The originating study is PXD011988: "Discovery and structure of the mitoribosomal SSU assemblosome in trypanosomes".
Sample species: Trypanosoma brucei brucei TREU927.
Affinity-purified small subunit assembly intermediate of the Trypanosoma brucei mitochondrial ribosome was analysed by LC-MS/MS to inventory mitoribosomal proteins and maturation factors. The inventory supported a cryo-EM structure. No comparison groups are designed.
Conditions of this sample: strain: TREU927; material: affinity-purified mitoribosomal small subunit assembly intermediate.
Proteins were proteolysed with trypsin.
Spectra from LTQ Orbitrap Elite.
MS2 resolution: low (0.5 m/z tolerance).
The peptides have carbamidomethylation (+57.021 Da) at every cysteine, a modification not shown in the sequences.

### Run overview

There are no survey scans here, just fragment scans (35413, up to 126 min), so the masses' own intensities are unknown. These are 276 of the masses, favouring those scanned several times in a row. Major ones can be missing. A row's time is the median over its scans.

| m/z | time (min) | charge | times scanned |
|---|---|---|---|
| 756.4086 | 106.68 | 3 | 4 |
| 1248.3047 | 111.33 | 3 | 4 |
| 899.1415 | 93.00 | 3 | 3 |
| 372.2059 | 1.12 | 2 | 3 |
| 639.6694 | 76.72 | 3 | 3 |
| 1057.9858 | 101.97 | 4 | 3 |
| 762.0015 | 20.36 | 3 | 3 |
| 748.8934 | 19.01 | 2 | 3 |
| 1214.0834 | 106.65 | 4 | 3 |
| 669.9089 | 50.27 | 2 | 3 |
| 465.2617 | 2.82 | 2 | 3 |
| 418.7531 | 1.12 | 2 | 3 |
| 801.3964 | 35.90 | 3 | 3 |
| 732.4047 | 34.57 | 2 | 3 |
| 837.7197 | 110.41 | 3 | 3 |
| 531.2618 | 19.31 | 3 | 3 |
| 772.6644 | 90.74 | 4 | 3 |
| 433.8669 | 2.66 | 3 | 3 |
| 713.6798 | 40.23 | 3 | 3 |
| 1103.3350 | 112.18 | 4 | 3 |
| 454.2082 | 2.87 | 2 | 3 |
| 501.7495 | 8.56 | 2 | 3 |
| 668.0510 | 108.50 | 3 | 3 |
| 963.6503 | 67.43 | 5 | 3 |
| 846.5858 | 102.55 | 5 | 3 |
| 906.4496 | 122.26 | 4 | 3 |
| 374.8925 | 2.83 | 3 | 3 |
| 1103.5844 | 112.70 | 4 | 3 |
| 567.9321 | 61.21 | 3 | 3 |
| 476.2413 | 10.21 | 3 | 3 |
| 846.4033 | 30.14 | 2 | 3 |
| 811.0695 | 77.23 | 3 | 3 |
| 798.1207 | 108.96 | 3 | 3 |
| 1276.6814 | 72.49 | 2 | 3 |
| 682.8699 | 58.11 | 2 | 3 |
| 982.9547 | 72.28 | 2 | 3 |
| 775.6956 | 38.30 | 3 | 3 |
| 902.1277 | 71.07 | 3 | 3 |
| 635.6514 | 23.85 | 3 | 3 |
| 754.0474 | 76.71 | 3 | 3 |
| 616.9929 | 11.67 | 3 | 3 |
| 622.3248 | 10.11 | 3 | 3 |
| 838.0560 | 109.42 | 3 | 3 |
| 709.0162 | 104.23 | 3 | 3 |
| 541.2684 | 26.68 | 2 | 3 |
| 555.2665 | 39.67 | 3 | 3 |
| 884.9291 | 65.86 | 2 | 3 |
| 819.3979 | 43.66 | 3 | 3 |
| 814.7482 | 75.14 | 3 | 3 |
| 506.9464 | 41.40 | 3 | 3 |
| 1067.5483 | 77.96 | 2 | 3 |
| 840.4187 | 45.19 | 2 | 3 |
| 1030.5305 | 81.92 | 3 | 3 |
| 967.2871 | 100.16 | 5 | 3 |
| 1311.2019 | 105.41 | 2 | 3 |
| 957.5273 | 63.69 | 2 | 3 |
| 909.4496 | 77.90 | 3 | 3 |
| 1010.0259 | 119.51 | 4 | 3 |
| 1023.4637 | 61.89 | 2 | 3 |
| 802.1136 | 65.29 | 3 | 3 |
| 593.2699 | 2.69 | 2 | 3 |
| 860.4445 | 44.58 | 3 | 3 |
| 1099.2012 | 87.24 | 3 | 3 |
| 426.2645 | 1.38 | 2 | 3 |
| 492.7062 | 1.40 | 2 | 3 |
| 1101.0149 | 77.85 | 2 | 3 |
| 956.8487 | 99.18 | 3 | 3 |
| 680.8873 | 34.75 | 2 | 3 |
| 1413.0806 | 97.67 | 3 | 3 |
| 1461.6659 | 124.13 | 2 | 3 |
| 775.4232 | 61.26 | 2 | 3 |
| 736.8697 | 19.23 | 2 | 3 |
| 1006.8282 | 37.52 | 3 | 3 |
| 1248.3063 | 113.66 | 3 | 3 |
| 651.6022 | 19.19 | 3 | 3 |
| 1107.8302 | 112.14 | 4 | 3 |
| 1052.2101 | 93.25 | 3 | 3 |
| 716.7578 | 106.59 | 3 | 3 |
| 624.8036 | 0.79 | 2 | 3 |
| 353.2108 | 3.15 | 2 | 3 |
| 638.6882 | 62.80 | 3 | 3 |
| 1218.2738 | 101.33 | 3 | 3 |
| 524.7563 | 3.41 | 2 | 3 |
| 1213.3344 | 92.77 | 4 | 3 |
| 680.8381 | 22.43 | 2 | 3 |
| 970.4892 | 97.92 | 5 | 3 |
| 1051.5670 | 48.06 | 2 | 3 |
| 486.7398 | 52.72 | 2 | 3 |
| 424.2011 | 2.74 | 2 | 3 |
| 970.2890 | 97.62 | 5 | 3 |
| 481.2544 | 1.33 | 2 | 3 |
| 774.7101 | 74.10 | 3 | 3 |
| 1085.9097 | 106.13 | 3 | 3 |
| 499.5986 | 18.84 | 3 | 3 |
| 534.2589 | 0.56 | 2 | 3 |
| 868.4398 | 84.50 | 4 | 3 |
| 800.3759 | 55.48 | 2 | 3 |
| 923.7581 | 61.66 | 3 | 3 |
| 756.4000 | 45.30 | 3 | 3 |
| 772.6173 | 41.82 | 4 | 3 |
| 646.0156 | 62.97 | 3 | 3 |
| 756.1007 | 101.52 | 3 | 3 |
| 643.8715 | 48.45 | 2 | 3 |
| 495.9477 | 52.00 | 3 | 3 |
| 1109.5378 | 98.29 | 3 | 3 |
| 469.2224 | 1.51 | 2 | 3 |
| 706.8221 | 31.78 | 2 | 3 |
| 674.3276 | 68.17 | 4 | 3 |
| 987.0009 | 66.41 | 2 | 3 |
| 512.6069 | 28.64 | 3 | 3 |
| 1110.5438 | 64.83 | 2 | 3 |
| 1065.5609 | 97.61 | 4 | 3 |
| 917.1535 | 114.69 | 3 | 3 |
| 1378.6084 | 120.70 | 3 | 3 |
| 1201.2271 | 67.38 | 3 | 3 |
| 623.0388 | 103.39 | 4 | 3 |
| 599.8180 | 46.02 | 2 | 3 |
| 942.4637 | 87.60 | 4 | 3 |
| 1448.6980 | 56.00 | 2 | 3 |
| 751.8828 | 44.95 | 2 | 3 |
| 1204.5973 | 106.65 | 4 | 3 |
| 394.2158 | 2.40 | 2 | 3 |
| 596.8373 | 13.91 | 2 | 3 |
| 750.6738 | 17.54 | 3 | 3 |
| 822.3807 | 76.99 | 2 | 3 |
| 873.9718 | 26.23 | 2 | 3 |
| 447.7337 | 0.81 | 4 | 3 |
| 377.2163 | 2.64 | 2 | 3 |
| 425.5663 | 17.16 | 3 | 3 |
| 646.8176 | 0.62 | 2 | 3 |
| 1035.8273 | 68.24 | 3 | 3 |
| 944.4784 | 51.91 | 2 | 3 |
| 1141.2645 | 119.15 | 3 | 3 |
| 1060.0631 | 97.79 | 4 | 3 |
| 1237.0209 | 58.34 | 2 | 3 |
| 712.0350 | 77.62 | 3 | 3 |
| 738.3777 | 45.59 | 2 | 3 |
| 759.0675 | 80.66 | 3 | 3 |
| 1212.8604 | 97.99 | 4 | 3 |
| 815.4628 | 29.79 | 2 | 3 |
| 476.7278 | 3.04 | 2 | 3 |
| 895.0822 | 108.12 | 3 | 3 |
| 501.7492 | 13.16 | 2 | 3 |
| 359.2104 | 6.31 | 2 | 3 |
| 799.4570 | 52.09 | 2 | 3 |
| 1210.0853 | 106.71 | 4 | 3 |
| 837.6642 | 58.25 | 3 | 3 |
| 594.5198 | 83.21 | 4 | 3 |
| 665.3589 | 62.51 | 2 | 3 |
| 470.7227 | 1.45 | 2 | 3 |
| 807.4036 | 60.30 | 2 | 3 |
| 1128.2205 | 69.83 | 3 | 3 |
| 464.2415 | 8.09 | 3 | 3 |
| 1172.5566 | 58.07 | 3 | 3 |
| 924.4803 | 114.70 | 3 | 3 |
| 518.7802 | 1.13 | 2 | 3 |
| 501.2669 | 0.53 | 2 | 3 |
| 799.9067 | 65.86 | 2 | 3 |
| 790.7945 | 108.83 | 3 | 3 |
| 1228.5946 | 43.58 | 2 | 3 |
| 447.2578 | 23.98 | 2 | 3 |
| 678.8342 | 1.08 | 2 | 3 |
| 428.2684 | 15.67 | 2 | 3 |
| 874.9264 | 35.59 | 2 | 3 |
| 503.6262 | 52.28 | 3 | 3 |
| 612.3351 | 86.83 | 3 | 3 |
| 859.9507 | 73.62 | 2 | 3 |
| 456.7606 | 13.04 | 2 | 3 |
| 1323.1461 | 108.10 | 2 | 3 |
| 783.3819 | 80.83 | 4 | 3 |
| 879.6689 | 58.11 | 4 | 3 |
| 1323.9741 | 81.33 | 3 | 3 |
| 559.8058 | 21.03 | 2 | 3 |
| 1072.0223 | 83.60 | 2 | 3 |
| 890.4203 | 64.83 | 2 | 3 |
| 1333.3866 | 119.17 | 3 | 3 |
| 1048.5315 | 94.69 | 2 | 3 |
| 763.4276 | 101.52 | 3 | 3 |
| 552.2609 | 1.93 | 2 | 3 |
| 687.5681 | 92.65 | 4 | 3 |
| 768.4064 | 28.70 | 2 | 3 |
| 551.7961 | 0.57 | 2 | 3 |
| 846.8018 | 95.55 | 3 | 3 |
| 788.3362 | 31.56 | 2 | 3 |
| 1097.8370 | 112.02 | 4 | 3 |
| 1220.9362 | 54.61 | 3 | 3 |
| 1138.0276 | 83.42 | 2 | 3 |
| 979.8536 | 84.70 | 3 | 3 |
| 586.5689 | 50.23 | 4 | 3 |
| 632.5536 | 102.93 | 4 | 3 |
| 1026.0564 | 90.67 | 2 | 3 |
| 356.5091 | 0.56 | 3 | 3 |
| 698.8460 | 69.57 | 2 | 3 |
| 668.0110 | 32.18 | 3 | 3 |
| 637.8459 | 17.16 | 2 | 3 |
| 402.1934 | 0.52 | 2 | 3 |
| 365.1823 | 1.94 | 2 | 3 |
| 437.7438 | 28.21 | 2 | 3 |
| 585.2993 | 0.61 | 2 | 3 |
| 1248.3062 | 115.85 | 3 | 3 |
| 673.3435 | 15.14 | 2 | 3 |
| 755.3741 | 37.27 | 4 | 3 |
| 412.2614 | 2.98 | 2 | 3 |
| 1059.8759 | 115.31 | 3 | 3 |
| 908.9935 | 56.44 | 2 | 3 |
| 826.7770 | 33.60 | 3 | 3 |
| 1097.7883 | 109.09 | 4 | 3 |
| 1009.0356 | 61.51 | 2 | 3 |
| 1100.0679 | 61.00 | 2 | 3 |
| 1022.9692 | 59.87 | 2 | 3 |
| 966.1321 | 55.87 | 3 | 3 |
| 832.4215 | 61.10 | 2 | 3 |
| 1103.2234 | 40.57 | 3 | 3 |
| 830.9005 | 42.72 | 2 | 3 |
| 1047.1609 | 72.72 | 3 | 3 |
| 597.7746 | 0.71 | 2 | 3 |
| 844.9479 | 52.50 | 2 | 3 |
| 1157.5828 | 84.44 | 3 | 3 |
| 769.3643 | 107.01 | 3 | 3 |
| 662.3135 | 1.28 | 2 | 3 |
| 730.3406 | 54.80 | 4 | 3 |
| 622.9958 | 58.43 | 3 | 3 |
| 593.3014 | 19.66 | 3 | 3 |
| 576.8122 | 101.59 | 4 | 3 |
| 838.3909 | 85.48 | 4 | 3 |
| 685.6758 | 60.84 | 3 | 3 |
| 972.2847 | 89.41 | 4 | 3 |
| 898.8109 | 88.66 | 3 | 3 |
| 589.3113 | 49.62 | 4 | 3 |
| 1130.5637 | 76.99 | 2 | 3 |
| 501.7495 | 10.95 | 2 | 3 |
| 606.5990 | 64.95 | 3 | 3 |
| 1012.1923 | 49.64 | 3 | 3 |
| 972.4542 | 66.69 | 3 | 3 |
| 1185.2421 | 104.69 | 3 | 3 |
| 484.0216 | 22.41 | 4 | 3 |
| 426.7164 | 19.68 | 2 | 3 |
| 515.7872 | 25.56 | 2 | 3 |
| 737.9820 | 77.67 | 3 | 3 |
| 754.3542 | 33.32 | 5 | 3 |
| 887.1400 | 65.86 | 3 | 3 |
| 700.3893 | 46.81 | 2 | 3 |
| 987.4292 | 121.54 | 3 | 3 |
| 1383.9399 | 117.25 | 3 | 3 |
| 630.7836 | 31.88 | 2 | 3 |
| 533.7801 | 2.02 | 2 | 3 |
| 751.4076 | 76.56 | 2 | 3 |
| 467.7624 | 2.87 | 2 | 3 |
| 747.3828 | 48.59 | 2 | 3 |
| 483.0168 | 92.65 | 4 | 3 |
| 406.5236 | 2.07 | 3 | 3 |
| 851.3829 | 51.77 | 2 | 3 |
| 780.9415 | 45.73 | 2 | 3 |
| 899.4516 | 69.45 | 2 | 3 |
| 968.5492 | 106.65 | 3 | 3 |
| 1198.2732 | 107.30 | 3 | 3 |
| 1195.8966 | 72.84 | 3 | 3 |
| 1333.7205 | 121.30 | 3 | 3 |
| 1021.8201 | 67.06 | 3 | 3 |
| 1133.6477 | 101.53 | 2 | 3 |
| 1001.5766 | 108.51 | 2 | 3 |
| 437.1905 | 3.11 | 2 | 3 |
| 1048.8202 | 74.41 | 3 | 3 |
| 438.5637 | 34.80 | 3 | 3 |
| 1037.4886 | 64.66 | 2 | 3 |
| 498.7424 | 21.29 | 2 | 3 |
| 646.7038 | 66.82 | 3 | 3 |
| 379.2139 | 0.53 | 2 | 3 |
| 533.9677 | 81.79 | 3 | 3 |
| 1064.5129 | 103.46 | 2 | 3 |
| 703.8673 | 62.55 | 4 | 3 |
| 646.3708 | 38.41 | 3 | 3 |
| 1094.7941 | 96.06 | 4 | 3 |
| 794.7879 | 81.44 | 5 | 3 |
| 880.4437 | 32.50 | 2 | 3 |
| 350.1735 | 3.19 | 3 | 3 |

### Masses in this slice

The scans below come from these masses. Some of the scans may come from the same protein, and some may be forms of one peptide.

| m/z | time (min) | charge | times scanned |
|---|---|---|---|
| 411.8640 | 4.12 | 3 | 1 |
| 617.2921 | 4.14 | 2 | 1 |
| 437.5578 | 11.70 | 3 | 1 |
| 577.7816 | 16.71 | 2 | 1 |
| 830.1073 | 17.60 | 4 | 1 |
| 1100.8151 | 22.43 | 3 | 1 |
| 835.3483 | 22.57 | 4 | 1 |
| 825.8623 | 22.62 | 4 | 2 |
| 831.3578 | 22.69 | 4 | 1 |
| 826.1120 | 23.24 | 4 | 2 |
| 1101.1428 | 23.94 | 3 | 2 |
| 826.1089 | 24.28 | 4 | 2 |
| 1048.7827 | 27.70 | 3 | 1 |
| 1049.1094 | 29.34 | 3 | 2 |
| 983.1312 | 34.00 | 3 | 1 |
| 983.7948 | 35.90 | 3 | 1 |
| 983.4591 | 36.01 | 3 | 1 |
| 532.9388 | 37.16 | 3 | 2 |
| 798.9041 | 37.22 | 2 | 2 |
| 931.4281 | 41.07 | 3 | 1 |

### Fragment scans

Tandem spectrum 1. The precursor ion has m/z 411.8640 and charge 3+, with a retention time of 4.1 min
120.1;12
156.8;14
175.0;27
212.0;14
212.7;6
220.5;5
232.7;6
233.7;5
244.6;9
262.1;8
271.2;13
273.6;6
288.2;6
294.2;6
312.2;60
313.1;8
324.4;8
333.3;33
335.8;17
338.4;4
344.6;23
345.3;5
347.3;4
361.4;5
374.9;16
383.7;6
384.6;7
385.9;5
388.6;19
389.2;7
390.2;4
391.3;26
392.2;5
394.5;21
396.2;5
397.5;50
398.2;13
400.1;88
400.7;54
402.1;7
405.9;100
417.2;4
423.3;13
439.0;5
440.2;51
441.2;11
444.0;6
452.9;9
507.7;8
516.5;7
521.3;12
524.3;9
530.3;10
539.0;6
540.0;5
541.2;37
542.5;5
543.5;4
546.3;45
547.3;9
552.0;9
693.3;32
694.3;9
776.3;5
ID: MREEFTQHR
P(correct): 99%
Peak labels:
405.9: prec-H2O+++
312.2: y(2)
440.2: y(3)
397.5: b(6)++
546.3: b(4)
541.2: y(4)
693.3: b(5)
175.0: y(1)
344.6: y(5)++
335.8: y(5)-H2O++
156.8: y(2)++
271.2: y(4)++ or b(2)-NH3
423.3: y(3)-NH3
521.3: b(8)-H2O++
120.1: imm(F)
441.2: y(3) isotope
530.3: b(8)++
694.3: b(5) isotope
552.0: y(8)++
452.9: b(7)-H2O++
547.3: b(4) isotope
262.1: y(4)-H2O++
273.6: b(4)++
288.2: b(2)
294.2: y(2)-H2O
776.3: b(6)-H2O
417.2: b(3)
347.3: b(5)++

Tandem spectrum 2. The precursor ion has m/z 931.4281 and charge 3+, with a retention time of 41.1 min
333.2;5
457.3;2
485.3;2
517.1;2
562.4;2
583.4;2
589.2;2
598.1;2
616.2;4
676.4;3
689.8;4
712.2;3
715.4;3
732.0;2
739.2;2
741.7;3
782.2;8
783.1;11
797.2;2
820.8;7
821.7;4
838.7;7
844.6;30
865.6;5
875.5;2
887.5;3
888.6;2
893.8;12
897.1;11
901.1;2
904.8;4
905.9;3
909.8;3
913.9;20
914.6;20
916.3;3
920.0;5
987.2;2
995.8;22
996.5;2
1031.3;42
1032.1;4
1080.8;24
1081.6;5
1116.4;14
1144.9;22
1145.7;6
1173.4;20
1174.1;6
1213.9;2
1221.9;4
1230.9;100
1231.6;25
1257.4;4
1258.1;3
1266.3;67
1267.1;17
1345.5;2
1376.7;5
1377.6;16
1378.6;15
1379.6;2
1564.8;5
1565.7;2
ID: NFAN[+0.9840]GGAVAYPHIQSPYEYEEAAHR
P(correct): 75%
Alternatives: something unlisted (25%)
Peak labels:
1230.9: y(22)++
1266.3: y(23)++
1031.3: y(17)++
844.6: y(23)+++
1080.8: y(18)++
1144.9: y(20)++
995.8: y(16)++
913.9: y(15)++
1173.4: y(21)++
1116.4: y(19)++
893.8: y(24)+++
865.6: y(14)++
333.2: b(3)
616.2: b(7)-NH3
676.4: y(11)++
797.2: y(13)++
875.5: y(7)
583.4: y(5)

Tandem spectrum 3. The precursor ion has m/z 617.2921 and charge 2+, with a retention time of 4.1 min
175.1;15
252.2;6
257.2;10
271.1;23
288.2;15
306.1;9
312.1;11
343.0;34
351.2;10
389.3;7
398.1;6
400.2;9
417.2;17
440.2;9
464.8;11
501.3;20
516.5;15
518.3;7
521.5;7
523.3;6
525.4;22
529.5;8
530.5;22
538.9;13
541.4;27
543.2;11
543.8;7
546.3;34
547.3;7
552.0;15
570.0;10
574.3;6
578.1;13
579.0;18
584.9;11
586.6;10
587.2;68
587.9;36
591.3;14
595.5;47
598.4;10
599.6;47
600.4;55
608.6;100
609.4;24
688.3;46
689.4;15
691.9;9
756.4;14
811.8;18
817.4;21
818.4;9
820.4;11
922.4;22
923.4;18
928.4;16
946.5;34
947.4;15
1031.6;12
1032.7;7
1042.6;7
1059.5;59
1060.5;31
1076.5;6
Same neutral mass as scan 1, in a different charge state and at about the same time. Shared peaks include that scan's b(3), b(4), b(8)++, y(1), y(2), y(3), y(4) and y(8)++.
ID: MREEFTQHR
P(correct): 99%
Peak labels:
608.6: prec-H2O++
1059.5: b(8)
688.3: y(5)
946.5: y(7)
546.3: b(4)
1060.5: b(8) isotope
541.4: y(4)
922.4: b(7)
530.5: b(8)++
817.4: y(6)
417.2: b(3)
928.4: y(7)-H2O
947.4: y(7) isotope
175.1: y(1)
552.0: y(8)++
689.4: y(5) isotope
288.2: b(2)
312.1: y(2)
440.2: y(3)
400.2: b(3)-NH3
818.4: y(6) isotope
1042.6: b(8)-NH3
389.3: a(3)
518.3: a(4)
547.3: b(4) isotope
523.3: y(4)-H2O

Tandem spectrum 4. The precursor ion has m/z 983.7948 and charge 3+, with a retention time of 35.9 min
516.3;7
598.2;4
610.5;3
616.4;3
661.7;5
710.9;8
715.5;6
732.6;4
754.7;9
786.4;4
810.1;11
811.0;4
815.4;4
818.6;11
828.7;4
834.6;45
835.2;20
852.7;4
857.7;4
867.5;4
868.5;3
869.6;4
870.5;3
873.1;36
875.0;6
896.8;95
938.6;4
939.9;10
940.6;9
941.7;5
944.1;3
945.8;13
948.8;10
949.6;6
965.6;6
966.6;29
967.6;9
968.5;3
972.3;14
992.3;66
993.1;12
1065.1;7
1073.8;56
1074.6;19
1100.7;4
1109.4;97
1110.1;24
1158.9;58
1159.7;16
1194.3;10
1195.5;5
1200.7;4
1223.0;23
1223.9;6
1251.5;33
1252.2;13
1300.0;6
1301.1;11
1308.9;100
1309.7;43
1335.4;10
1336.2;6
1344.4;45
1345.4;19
ID: NFAN[+0.9840]GGAVAYPHIQSPYEYEEAAHRR selected as M+1
P(correct): 85%
Alternatives: something unlisted (15%)
Peak labels:
1308.9: y(23)++
1109.4: y(18)++
896.8: y(24)+++
992.3: y(16)++
1158.9: y(19)++
1073.8: y(17)++
834.6: y(22)+++
1344.4: y(24)++
873.1: y(23)+++
1251.5: y(22)++
966.6: b(10)
1223.0: y(21)++
945.8: y(25)+++
818.6: y(13)++
1194.3: y(20)++
967.6: b(10) isotope
754.7: y(12)++
710.9: y(11)++
516.3: y(8)++
875.0: y(14)++
1200.7: b(12)
610.5: y(5)

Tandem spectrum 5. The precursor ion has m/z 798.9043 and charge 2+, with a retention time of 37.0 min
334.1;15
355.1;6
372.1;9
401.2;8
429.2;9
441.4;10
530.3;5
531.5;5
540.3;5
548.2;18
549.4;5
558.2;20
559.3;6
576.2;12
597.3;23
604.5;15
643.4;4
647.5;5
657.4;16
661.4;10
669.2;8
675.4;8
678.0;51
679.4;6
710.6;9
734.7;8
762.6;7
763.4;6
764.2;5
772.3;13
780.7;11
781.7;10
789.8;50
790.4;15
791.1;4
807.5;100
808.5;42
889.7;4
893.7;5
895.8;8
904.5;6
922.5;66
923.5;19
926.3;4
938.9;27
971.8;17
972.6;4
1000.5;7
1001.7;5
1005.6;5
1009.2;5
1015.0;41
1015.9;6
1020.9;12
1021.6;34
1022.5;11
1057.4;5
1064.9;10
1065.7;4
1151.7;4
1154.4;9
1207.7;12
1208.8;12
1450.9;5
ID: ELFGEVDPLGGQAHK
P(correct): 99%
Peak labels:
807.5: y(8)
922.5: y(9)
678.0: y(13)++
789.8: prec-H2O++
808.5: y(8) isotope
1021.6: y(10)
597.3: y(6)
558.2: b(5)-H2O
923.5: y(9) isotope
548.2: a(5)
657.4: b(6)-H2O
604.5: y(12)++
1207.7: y(12)
1208.8: y(12) isotope
576.2: b(5)
1022.5: y(10) isotope
710.6: y(7)
429.2: b(4)-H2O
372.1: b(3)-H2O
675.4: b(6)
734.7: y(14)++
1000.5: b(9)
904.5: y(9)-H2O
355.1: y(3)
1057.4: b(10)
647.5: a(6)
540.3: y(5)
1001.7: b(9) isotope

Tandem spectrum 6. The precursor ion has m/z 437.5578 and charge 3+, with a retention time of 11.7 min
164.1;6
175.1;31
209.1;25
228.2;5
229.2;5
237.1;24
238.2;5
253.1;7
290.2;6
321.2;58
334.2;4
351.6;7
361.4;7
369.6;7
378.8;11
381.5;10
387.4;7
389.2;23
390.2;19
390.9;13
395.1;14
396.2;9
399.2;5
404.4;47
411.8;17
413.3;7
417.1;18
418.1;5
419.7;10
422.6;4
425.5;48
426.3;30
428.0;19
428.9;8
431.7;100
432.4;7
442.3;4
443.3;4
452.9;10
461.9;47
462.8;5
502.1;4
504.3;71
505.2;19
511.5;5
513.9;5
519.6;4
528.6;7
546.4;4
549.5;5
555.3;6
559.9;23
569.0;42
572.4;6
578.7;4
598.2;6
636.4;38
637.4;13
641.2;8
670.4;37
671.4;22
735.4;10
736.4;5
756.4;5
ID: RVWLDHDVDR
P(correct): 99%
Peak labels:
431.7: prec-H2O+++
504.3: y(4)
321.2: y(5)++
461.9: b(7)++
404.4: b(6)++
569.0: b(9)++
670.4: b(5)
175.1: y(1)
389.2: y(3)
559.9: b(9)-H2O++
505.2: y(4) isotope
395.1: b(6)-H2O++
378.8: y(6)++
452.9: b(7)-H2O++
641.2: y(5)
555.3: b(4)
290.2: y(2)
756.4: y(6)
511.5: b(8)++
228.2: a(2)
442.3: b(3)

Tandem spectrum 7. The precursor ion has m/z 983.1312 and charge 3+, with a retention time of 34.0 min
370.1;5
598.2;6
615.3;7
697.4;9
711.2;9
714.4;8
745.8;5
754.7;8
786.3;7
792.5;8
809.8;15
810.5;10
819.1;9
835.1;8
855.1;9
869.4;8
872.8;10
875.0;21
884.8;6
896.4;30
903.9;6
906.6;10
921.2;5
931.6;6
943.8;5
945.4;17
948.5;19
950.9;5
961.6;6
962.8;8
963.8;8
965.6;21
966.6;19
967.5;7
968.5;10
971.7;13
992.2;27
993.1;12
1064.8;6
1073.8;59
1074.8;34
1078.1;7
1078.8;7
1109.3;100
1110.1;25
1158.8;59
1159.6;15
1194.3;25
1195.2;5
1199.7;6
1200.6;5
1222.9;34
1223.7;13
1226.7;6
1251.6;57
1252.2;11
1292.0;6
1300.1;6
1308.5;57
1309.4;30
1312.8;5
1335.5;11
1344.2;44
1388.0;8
ID: NFANGGAVAYPHIQSPYEYEEAAHRR
P(correct): 99%
Peak labels:
1109.3: y(18)++
1158.8: y(19)++
1073.8: y(17)++
1251.6: y(22)++
1308.5: y(23)++
1222.9: y(21)++
896.4: y(24)+++
992.2: y(16)++
1194.3: y(20)++
875.0: y(14)++
965.6: b(10)
948.5: b(10)-NH3
945.4: y(25)+++
872.8: y(23)+++
711.2: y(11)++
714.4: b(8)-NH3
615.3: b(7)-NH3
1199.7: b(12)
370.1: y(6)++
943.8: y(15)++
1312.8: b(13)
1200.6: b(12) isotope

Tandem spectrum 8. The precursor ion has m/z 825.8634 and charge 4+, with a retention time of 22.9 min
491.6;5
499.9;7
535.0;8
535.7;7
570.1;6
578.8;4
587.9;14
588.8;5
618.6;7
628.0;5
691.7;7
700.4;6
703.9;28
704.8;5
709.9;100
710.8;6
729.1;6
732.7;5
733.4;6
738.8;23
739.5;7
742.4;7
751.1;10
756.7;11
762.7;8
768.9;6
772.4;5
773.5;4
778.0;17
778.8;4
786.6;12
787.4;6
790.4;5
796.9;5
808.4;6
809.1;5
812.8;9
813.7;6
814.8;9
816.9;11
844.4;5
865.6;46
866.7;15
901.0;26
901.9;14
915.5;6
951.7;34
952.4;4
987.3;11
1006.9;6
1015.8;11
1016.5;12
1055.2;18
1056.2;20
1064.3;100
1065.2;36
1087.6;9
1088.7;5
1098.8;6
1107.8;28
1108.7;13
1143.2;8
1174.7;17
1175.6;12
ID: RSENANGDATASPGATAGENPASSGDWASHMQR
P(correct): 90%
Peak labels:
709.9: y(21)+++
1064.3: y(21)++ or b(23)++
865.6: y(16)++
951.7: y(18)++
1107.8: y(22)++ or b(24)++
901.0: y(17)++
1055.2: b(23)-H2O++ or y(21)-H2O++
1174.7: y(10) or b(12)
587.9: b(12)++ or y(10)++
1016.5: b(10)
786.6: b(17)++
1015.8: y(20)++
987.3: y(19)++
751.1: b(16)++
1087.6: y(9) or b(11)
762.7: y(23)+++
1143.2: y(23)++
844.4: b(8)

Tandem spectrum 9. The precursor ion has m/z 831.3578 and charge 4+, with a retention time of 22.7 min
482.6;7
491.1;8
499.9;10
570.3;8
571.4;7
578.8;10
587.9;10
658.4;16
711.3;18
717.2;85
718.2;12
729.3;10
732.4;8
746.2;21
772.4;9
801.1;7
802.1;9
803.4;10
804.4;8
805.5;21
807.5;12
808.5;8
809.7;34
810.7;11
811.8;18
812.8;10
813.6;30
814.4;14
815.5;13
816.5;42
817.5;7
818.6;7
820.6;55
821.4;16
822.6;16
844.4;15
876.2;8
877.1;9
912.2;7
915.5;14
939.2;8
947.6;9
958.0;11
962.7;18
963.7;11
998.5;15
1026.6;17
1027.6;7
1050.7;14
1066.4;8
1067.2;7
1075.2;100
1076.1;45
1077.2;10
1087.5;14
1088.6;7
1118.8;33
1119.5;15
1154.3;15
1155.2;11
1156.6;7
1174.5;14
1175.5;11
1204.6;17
Against scan 8, the neutral mass is about 21.98 Da heavier. The peaks in common include that scan's b(8). Moved by the same mass, divided by the ion's charge: that scan's y(17)++ to 912.2, y(18)++ to 962.7, y(20)++ to 1026.6, y(21)+++ to 717.2, y(23)++ to 1154.3.
ID: RSENANGDATASPGATAGENPASSGDWASHMQR with a sodium ion in place of a proton (+21.982 Da); the site is not settled
P(correct): 90%
Peak labels:
1075.2: y(21)++ or b(23)++
717.2: y(21)+++
1118.8: y(22)++ or b(24)++
962.7: y(18)++
1204.6: y(24)++ or b(26)++
1026.6: y(20)++
658.4: y(5)
1154.3: y(23)++
844.4: b(8)
1174.5: y(10) or b(12)
915.5: y(7) or b(9)
1087.5: y(9) or b(11)
587.9: b(12)++ or y(10)++
729.3: y(6) or b(7)
947.6: b(20)++
772.4: y(14)++
912.2: y(17)++

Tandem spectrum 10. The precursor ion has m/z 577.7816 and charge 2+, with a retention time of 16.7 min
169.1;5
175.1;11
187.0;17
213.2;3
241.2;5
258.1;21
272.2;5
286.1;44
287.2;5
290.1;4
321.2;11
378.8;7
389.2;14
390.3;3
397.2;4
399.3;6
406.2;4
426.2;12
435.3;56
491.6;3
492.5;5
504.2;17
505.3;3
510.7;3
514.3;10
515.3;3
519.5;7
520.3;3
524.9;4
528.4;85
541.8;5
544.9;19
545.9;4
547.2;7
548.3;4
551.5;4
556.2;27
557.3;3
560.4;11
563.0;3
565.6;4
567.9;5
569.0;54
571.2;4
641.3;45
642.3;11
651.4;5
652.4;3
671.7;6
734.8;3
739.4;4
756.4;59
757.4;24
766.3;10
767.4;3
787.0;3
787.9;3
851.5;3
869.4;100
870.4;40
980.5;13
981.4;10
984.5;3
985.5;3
Relative to scan 6, this peptide measures about 156.10 Da lighter. The peaks in common include that scan's y(1), y(2), y(3), y(4), y(5), y(5)++, y(6) and y(6)++. Moved by the same mass: scan 6's b(3) to 286.1 (b(2) here), b(4) to 399.3 (b(3) here), b(5) to 514.3 (b(4) here).
ID: VWLDHDVDR
P(correct): 99%
Peak labels:
869.4: y(7)
528.4: y(8)++
756.4: y(6)
435.3: y(7)++
569.0: prec-H2O++
641.3: y(5)
286.1: b(2)
870.4: y(7) isotope
757.4: y(6) isotope
258.1: a(2)
504.2: y(4)
389.2: y(3)
980.5: b(8)
426.2: y(7)-H2O++
642.3: y(5) isotope
175.1: y(1)
321.2: y(5)++
514.3: b(4)
766.3: b(6)
981.4: b(8) isotope
378.8: y(6)++
399.3: b(3)
651.4: b(5)
272.2: y(2)-H2O
290.1: y(2)
505.3: y(4) isotope
390.3: y(3) isotope
515.3: b(4) isotope
767.4: b(6) isotope
851.5: y(7)-H2O
652.4: b(5) isotope

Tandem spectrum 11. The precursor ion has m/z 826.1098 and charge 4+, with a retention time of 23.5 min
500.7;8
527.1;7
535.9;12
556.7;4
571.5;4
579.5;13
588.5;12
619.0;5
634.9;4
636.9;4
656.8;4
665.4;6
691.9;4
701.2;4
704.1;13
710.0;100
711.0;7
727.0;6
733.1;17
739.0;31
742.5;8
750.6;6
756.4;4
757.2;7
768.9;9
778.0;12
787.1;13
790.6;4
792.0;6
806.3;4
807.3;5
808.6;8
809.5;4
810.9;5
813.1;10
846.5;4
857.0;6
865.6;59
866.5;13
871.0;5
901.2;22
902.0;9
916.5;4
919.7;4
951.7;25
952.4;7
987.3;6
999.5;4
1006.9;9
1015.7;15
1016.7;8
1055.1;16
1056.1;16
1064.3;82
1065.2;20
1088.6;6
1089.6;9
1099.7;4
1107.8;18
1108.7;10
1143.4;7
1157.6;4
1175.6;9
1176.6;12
Relative to scan 8, this peptide measures about 0.99 Da heavier. Shared peaks include that scan's y(16)++, y(17)++, y(18)++, y(20)++ and y(21)+++.
ID: RSENAN[+0.9840]GDATASPGATAGENPASSGDWASHMQR
P(correct): 60%
Alternatives: RSEN[+0.9840]ANGDATASPGATAGENPASSGDWASHMQR (10%); something unlisted (30%)
Peak labels (first sequence):
710.0: y(21)+++
1064.3: y(21)++
865.6: y(16)++
739.0: y(22)+++
951.7: y(18)++
901.2: y(17)++
1107.8: y(22)++ or b(24)++
1015.7: y(20)++
787.1: b(17)++
778.0: b(17)-H2O++
588.5: b(12)++
1175.6: b(12)
1088.6: b(11)
916.5: b(9)
999.5: b(10)-H2O

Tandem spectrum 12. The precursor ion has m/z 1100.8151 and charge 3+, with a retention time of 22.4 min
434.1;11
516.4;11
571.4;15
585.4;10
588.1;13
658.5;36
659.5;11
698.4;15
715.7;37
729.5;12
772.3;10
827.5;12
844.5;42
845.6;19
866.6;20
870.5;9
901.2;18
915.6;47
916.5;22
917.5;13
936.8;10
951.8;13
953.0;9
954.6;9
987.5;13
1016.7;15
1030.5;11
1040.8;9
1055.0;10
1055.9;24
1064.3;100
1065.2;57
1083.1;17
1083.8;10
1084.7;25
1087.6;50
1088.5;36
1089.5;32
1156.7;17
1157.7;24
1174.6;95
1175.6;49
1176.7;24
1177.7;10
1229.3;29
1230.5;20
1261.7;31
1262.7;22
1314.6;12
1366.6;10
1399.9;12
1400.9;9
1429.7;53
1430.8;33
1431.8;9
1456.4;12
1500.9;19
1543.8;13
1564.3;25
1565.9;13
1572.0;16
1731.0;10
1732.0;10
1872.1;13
The same neutral mass as scan 8, in a different charge state and at about the same time. The peaks in common include scan 8's b(8), b(10), y(17)++ and y(18)++.
ID: RSENANGDATASPGATAGENPASSGDWASHMQR
P(correct): 99%
Peak labels:
1064.3: y(21)++ or b(23)++
1174.6: y(10) or b(12)
1429.7: y(13)
1087.6: y(9) or b(11)
915.6: y(7)
844.5: b(8)
715.7: y(13)++
658.5: y(5)
1430.8: y(13) isotope
1261.7: y(11)
1229.3: y(25)++
916.5: y(7) isotope
1262.7: y(11) isotope
1500.9: b(16)
845.6: b(8) isotope
901.2: y(17)++
1156.7: b(12)-H2O or y(10)-H2O
1572.0: b(17)
1016.7: b(10)
571.4: y(4)
588.1: b(12)++ or y(10)++
1543.8: y(14)
951.8: y(18)++
1399.9: b(15)
827.5: b(8)-NH3
729.5: y(6) or b(7)
1030.5: y(8)
659.5: y(5) isotope
1055.0: b(23)-H2O++ or y(21)-H2O++
936.8: b(20)++
1400.9: b(15) isotope
870.5: b(19)-H2O++

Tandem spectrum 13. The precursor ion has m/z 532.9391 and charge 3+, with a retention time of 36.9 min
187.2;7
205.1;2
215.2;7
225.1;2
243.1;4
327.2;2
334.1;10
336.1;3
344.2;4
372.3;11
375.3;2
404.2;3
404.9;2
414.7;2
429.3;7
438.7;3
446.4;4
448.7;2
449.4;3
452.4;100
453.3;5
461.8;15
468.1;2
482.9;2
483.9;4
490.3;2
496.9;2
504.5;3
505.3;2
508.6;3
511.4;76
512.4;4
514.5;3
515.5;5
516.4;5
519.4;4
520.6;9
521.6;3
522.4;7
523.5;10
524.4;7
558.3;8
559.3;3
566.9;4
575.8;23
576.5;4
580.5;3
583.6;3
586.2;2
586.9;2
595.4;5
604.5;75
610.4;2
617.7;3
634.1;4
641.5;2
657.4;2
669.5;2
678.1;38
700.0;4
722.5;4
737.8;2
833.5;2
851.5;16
ID: ELFGEVDPLGGQAHK
P(correct): 99%
Peak labels:
452.4: y(13)+++
511.4: y(10)++
604.5: y(12)++
678.1: y(13)++
575.8: y(11)++
461.8: y(9)++
372.3: b(3)-H2O
520.6: b(10)-H2O++
215.2: a(2)
243.1: b(2)
404.2: y(8)++

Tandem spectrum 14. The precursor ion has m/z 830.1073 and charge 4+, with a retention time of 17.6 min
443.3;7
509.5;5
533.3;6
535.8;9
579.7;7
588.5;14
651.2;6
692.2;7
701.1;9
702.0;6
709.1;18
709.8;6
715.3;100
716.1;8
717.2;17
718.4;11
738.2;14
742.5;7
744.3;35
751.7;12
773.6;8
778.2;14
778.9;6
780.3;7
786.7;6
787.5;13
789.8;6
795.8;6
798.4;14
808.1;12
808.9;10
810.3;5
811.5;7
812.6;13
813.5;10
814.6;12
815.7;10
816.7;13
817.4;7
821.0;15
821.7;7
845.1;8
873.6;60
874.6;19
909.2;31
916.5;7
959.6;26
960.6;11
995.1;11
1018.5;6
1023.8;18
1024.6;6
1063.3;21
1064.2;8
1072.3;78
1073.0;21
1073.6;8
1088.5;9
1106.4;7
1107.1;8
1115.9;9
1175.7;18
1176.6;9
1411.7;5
Compared with scan 8, the neutral mass is about 16.98 Da heavier. The peaks in common include scan 8's b(17)++. Shifted by that mass, divided by the ion's charge: scan 8's y(17)++ to 909.2, y(20)++ to 1023.8, y(21)+++ to 715.3.
ID: RSENAN[+0.9840]GDATASPGATAGENPASSGDWASHM[+15.9949]QR
P(correct): 65%
Alternatives: RSEN[+0.9840]ANGDATASPGATAGENPASSGDWASHM[+15.9949]QR (15%); something unlisted (20%)
Peak labels (first sequence):
715.3: y(21)+++
1072.3: y(21)++
873.6: y(16)++
744.3: y(22)+++
909.2: y(17)++
959.6: y(18)++
1023.8: y(20)++
588.5: b(12)++
751.7: b(16)++
995.1: y(19)++
1115.9: y(22)++
1088.5: b(11)
701.1: b(15)++
742.5: b(16)-H2O++
780.3: y(14)++
916.5: b(9)
817.4: a(8)
786.7: b(17)++
509.5: b(10)++

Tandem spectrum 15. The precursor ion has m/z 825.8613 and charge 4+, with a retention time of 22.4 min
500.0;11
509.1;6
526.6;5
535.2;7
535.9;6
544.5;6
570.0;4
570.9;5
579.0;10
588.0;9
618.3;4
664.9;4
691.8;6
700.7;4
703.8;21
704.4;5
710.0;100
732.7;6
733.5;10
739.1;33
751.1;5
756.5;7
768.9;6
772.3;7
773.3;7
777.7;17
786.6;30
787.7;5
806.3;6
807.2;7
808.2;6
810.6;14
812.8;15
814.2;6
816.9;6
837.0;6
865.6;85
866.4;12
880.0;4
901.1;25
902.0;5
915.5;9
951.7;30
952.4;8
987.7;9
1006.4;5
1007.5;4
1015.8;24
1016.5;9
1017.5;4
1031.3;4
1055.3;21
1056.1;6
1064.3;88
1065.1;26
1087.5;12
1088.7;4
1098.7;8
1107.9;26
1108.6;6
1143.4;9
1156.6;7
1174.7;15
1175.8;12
The same neutral mass as scan 12, at another charge and at about the same time. Shared peaks include that scan's b(10), y(7), y(17)++ and y(18)++.
ID: RSENANGDATASPGATAGENPASSGDWASHMQR
P(correct): 90%
Peak labels:
710.0: y(21)+++
1064.3: y(21)++ or b(23)++
865.6: y(16)++
739.1: y(22)+++
951.7: y(18)++
786.6: b(17)++
1107.9: y(22)++ or b(24)++
901.1: y(17)++
1015.8: y(20)++
1174.7: y(10) or b(12)
1087.5: y(9) or b(11)
588.0: b(12)++ or y(10)++
1143.4: y(23)++
1016.5: b(10)
915.5: y(7)
1017.5: b(10) isotope
664.9: b(14)++

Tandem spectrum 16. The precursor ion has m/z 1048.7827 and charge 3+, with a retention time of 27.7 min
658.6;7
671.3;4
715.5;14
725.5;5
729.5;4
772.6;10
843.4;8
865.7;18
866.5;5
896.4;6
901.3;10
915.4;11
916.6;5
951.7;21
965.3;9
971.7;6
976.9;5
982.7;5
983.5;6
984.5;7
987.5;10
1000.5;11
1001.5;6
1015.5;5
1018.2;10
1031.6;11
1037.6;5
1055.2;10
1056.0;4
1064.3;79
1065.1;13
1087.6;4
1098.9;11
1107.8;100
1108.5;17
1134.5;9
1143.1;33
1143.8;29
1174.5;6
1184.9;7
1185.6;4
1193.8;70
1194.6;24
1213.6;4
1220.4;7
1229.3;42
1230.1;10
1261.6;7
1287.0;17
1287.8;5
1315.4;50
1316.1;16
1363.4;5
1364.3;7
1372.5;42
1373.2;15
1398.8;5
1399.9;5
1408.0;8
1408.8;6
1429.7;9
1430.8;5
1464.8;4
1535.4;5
Relative to scan 15, the neutral mass is about 156.09 Da lighter. Shared peaks include scan 15's y(7), y(16)++, y(17)++, y(18)++, y(20)++ and y(23)++.
ID: SENANGDATASPGATAGENPASSGDWASHMQR
P(correct): 99%
Peak labels:
1107.8: y(22)++
1064.3: y(21)++
1193.8: y(24)++
1315.4: y(27)++
1372.5: y(28)++
1229.3: y(25)++
1143.1: y(23)++
951.7: y(18)++
865.7: y(16)++
1287.0: y(26)++
715.5: y(13)++
915.4: y(7)
1000.5: b(11)-H2O
901.3: y(17)++
1018.2: b(11)
772.6: y(14)++
1429.7: y(13)
1408.0: y(29)++
843.4: b(9)-NH3
1261.6: y(11)
1174.5: y(10)
916.6: y(7) isotope
1430.8: y(13) isotope
1015.5: y(20)++
729.5: y(6)
1087.6: y(9)
1464.8: y(30)++

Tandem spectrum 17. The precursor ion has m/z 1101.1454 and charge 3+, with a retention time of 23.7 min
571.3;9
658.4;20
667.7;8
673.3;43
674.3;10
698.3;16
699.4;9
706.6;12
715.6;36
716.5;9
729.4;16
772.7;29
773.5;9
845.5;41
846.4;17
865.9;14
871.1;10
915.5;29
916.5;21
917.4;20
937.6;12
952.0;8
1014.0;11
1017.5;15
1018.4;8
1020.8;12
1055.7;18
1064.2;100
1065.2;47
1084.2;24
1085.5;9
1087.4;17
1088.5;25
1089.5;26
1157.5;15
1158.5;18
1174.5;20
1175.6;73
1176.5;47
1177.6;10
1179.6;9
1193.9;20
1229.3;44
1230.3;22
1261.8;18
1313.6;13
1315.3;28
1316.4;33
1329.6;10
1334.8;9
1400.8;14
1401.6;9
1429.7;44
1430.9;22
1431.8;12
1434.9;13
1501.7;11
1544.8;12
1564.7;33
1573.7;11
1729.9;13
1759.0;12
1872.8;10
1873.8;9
Relative to scan 12, this peptide measures about 0.99 Da heavier. Recurring here: that scan's y(4), y(5), y(7), y(13), y(13)++ and y(25)++.
ID: RSENAN[+0.9840]GDATASPGATAGENPASSGDWASHMQR
P(correct): 90%
Alternatives: RSEN[+0.9840]ANGDATASPGATAGENPASSGDWASHMQR (5%)
Peak labels (first sequence):
1064.2: y(21)++
1175.6: b(12)
1176.5: b(12) isotope
1429.7: y(13)
1229.3: y(25)++
673.3: b(6)
845.5: b(8)
715.6: y(13)++
772.7: y(14)++
915.5: y(7)
1315.3: y(27)++
1088.5: b(11)
1430.9: y(13) isotope
1193.9: y(24)++ or b(26)++
1174.5: y(10)
658.4: y(5)
1055.7: b(23)-H2O++ or y(21)-NH3++
1158.5: b(12)-NH3
846.4: b(8) isotope
1087.4: y(9)
729.4: y(6)
1157.5: b(12)-H2O or y(10)-NH3
1017.5: b(10)
1400.8: b(15)
865.9: y(16)++
1434.9: b(30)++
1729.9: y(16)
1313.6: b(28)-H2O++
1501.7: b(16)
1872.8: b(20)
674.3: b(6) isotope
1329.6: b(14)
1401.6: b(15) isotope
1873.8: b(20) isotope
571.3: y(4)
1018.4: b(10) isotope

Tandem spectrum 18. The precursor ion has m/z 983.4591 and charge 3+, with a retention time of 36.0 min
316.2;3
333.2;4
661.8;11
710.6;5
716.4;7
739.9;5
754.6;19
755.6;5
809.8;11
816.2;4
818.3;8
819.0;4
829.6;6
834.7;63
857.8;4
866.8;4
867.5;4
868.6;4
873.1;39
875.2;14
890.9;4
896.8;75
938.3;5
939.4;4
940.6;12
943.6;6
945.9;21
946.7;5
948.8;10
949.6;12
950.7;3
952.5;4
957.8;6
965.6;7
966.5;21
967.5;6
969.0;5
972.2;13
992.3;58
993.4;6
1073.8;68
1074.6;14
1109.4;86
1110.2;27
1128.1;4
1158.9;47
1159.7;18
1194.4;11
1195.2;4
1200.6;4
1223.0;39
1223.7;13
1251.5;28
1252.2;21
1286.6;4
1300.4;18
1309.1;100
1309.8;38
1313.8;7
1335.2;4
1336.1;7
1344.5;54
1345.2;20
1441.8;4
ID: NFAN[+0.9840]GGAVAYPHIQSPYEYEEAAHRR
P(correct): 35%
Alternatives: something unlisted (65%)
Peak labels:
1309.1: y(23)++
1109.4: y(18)++
896.8: y(24)+++
1073.8: y(17)++
834.7: y(22)+++
992.3: y(16)++
1344.5: y(24)++
1158.9: y(19)++
1223.0: y(21)++
873.1: y(23)+++
1309.8: b(24)++
1251.5: y(22)++
945.9: y(25)+++
966.5: b(10)
754.6: y(12)++
875.2: y(14)++
949.6: b(10)-NH3
661.8: y(16)+++
1194.4: y(20)++
818.3: y(13)++
1313.8: b(13)
943.6: y(15)++
967.5: b(10) isotope
739.9: y(18)+++
868.6: y(7)
1441.8: b(14)
1200.6: b(12)
333.2: b(3)
1335.2: y(24)-H2O++
316.2: b(3)-NH3
950.7: b(10)-NH3 isotope

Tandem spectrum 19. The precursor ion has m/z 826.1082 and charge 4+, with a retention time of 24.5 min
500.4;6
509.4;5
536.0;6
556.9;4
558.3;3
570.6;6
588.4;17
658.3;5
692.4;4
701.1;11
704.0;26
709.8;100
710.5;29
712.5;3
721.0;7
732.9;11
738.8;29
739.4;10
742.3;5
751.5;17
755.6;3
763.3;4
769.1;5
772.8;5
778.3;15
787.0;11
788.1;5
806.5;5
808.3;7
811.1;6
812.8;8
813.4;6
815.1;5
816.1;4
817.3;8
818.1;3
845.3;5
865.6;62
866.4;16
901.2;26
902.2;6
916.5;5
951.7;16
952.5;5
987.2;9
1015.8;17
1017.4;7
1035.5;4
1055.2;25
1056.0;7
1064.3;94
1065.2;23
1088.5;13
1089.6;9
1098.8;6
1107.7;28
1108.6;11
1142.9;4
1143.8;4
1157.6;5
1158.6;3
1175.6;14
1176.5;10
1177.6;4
Same neutral mass as scan 17, at another charge. The peaks in common include scan 17's b(8), b(10), b(11), b(12), y(5) and y(16)++.
ID: RSENAN[+0.9840]GDATASPGATAGENPASSGDWASHMQR
P(correct): 85%
Alternatives: RSEN[+0.9840]ANGDATASPGATAGENPASSGDWASHMQR (5%)
Peak labels (first sequence):
709.8: y(21)+++
1064.3: y(21)++ or b(23)++
865.6: y(16)++
738.8: y(22)+++
1107.7: y(22)++
901.2: y(17)++
588.4: b(12)++
1015.8: y(20)++
751.5: b(16)++
951.7: y(18)++
1175.6: b(12)
1088.5: b(11)
787.0: b(17)++
701.1: b(15)++
1176.5: b(12) isotope
987.2: y(19)++
1089.6: b(11) isotope
817.3: a(8)
1017.4: b(10)
916.5: b(9)
658.3: y(5)
845.3: b(8)
558.3: b(5)

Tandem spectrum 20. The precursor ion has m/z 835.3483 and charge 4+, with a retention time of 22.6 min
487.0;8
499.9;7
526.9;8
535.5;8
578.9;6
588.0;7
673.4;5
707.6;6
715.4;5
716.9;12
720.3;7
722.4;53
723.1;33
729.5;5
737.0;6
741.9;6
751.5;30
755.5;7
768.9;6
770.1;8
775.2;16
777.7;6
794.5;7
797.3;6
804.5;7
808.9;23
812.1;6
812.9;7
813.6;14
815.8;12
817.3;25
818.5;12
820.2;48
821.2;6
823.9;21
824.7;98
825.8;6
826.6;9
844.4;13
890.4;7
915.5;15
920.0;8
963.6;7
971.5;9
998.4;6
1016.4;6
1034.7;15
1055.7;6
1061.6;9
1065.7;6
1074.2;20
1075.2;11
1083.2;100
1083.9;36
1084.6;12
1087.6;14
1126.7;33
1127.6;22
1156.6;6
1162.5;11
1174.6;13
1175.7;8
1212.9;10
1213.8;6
ID: RSENANGDATASPGATAGENPASSGDWASHMQR, carrying a calcium ion in place of two protons (+37.947 Da) at an undetermined site
P(correct): 40%
Alternatives: something unlisted (60%)
Peak labels:
1083.2: y(21)++ or b(23)++
722.4: y(21)+++
1126.7: y(22)++ or b(24)++
808.9: y(24)+++
1074.2: b(23)-H2O++ or y(21)-H2O++
775.2: y(23)+++
915.5: y(7) or b(9)
1034.7: y(20)++
1087.6: y(9) or b(11)
1174.6: y(10) or b(12)
844.4: b(8)
1212.9: y(24)++ or b(26)++
1061.6: y(32)+++
920.0: y(17)++
998.4: b(10)-H2O
715.4: y(13)++

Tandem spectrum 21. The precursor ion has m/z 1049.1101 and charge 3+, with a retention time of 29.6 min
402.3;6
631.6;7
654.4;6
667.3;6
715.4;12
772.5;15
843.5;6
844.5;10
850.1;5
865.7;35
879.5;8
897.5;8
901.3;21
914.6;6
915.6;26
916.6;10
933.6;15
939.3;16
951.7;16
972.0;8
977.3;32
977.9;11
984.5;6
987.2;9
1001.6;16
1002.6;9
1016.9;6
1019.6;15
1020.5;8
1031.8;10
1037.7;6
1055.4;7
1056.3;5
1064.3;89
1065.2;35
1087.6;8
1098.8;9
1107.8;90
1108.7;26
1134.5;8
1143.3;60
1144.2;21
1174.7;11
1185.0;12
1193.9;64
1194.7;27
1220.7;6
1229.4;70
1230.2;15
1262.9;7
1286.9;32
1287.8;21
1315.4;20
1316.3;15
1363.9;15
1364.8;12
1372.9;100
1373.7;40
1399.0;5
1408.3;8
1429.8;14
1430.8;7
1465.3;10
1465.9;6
ID: SENANGDATASPGATAGEN[+0.9840]PASSGDWASHMQR
P(correct): 35%
Alternatives: SENAN[+0.9840]GDATASPGATAGENPASSGDWASHMQR (25%); something unlisted (40%)
Peak labels (first sequence):
1372.9: y(28)++
1107.8: y(22)++
1064.3: y(21)++
1229.4: y(25)++
1193.9: y(24)++
1143.3: y(23)++
865.7: y(16)++
1286.9: y(26)++
977.3: y(30)+++ or b(22)-H2O++
915.6: y(7) or y(28)+++
901.3: y(17)++
939.3: y(29)+++
1429.8: y(13)
715.4: y(13)++
1185.0: y(24)-H2O++
1174.7: y(10)
1465.3: y(30)++
1408.3: y(29)++
1134.5: y(23)-H2O++
897.5: y(7)-H2O
1430.8: y(13) isotope
1220.7: y(25)-H2O++
402.3: b(4)
850.1: b(19)-H2O++

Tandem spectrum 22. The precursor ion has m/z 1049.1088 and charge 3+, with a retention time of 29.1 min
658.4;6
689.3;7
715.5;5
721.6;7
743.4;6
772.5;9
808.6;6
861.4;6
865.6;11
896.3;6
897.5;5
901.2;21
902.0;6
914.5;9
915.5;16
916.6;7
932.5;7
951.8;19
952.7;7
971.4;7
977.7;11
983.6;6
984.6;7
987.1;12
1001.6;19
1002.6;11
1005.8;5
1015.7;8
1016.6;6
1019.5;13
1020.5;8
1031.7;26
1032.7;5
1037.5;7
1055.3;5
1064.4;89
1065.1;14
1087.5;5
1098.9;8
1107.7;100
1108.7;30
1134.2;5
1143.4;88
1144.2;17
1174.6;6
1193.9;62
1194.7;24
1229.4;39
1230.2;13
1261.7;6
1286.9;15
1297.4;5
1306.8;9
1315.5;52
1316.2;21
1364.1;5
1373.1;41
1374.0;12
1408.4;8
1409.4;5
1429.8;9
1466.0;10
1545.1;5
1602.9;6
Relative to scan 16, this peptide measures about 0.98 Da heavier. Recurring here: scan 16's y(21)++, y(22)++, y(23)++, y(24)++, y(25)++, y(26)++, y(27)++ and y(29)++.
ID: SENAN[+0.9840]GDATASPGATAGENPASSGDWASHMQR
P(correct): 55%
Alternatives: SENANGDATASPGATAGEN[+0.9840]PASSGDWASHMQR (5%); something unlisted (40%)
Peak labels (first sequence):
1107.7: y(22)++
1064.4: y(21)++
1143.4: y(23)++
1193.9: y(24)++
1315.5: y(27)++
1373.1: y(28)++
1229.4: y(25)++
901.2: y(17)++
951.8: y(18)++
915.5: y(7)
1286.9: y(26)++
1019.5: b(11)
987.1: y(19)++
865.6: y(16)++
1429.8: y(13)
772.5: y(14)++
1015.7: y(20)++
1408.4: y(29)++
1020.5: b(11) isotope
689.3: b(7)
932.5: b(10)
916.6: y(7) isotope
658.4: y(5)
861.4: b(9)
1261.7: y(11)
1174.6: y(10)
715.5: y(13)++
1087.5: y(9)

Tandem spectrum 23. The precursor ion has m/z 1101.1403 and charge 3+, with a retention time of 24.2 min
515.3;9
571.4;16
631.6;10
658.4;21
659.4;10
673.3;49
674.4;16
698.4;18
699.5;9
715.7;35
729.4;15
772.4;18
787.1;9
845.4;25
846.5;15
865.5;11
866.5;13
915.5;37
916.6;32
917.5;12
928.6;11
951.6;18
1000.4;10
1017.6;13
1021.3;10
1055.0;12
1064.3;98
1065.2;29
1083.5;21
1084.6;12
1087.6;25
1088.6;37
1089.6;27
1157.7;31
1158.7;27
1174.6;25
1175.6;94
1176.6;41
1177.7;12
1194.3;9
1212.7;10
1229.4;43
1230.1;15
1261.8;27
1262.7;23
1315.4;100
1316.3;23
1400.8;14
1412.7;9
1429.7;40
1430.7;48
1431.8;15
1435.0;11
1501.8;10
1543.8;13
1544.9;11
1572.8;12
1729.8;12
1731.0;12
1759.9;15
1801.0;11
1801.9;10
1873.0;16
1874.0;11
The same neutral mass as scan 19, at another charge and at about the same time. Shared peaks include that scan's b(8), b(10), b(11), b(12), b(17)++, y(5), y(16)++ and y(18)++.
ID: RSENAN[+0.9840]GDATASPGATAGENPASSGDWASHMQR
P(correct): 90%
Peak labels:
1315.4: y(27)++
1064.3: y(21)++
1175.6: b(12)
673.3: b(6)
1229.4: y(25)++
1176.6: b(12) isotope
1429.7: y(13)
1088.6: b(11)
915.5: y(7)
715.7: y(13)++
1157.7: b(12)-H2O or y(10)-NH3
1089.6: b(11) isotope
1261.8: y(11)
845.4: b(8)
1087.6: y(9)
1174.6: y(10)
1262.7: y(11) isotope
658.4: y(5)
951.6: y(18)++
571.4: y(4)
1873.0: b(20)
674.4: b(6) isotope
729.4: y(6)
846.5: b(8) isotope
1400.8: b(15)
1543.8: y(14)
1017.6: b(10)
1572.8: b(17)
1729.8: y(16)
1874.0: b(20) isotope
1544.9: y(14) isotope
1435.0: b(30)++
1801.0: y(17)
865.5: y(16)++
659.4: y(5) isotope
1021.3: b(22)++
1801.9: y(17) isotope
1501.8: b(16)
631.6: y(11)++
1194.3: b(26)++
787.1: b(17)++
1412.7: y(13)-NH3

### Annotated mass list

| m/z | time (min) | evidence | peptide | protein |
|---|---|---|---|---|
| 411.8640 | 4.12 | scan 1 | MREEFTQHR | 30M24.380 |
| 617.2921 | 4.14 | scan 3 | MREEFTQHR | 30M24.380 |
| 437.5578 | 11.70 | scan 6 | RVWLDHDVDR | 30M24.380 |
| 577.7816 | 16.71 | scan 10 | VWLDHDVDR | 30M24.380 |
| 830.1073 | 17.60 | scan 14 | RSENAN[+0.9840]GDATASPGATAGENPASSGDWASHM[+15.9949]QR (uncertain) | 30M24.380, if the peptide is right |
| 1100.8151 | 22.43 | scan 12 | RSENANGDATASPGATAGENPASSGDWASHMQR | 30M24.380 |
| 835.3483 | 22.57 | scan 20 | RSENANGDATASPGATAGENPASSGDWASHMQR with a calcium ion in place of two protons (+37.947 Da); the site is not settled (only a guess) | 30M24.380, if the peptide is right |
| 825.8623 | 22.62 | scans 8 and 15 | RSENANGDATASPGATAGENPASSGDWASHMQR | 30M24.380 |
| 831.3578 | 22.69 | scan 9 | RSENANGDATASPGATAGENPASSGDWASHMQR with a sodium ion in place of a proton (+21.982 Da) (unlocalised) | 30M24.380 |
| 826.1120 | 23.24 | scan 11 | RSENAN[+0.9840]GDATASPGATAGENPASSGDWASHMQR (uncertain) | 30M24.380, if the peptide is right |
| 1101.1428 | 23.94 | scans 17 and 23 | RSENAN[+0.9840]GDATASPGATAGENPASSGDWASHMQR (site uncertain) | 30M24.380 |
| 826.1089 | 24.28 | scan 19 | RSENAN[+0.9840]GDATASPGATAGENPASSGDWASHMQR (site uncertain) | 30M24.380 |
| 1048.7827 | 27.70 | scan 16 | SENANGDATASPGATAGENPASSGDWASHMQR | 30M24.380 |
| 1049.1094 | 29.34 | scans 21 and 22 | SENAN[+0.9840]GDATASPGATAGENPASSGDWASHMQR (uncertain) | 30M24.380, if the peptide is right |
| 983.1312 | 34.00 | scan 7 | NFANGGAVAYPHIQSPYEYEEAAHRR | 30M24.380 |
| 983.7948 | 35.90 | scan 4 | NFAN[+0.9840]GGAVAYPHIQSPYEYEEAAHRR selected as M+1 | 30M24.380 |
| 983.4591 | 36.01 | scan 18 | NFAN[+0.9840]GGAVAYPHIQSPYEYEEAAHRR (only a guess) | 30M24.380, if the peptide is right |
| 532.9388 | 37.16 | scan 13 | ELFGEVDPLGGQAHK | 30M24.380 |
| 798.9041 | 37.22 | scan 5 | ELFGEVDPLGGQAHK | 30M24.380 |
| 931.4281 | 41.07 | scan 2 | NFAN[+0.9840]GGAVAYPHIQSPYEYEEAAHR (uncertain) | 30M24.380, if the peptide is right |

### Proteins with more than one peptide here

- Scans 1, 3, 4, 5, 6, 7, 8, 9, 10, 12, 13, 15, 16, 17, 19 and 23: 7 peptides of Uncharacterized protein (30M24.380, Q586P5). These scans cover residues 46-93 and 111-154 of its 1181 residues. Scans 2, 11, 14, 18, 20, 21 and 22 may belong here too.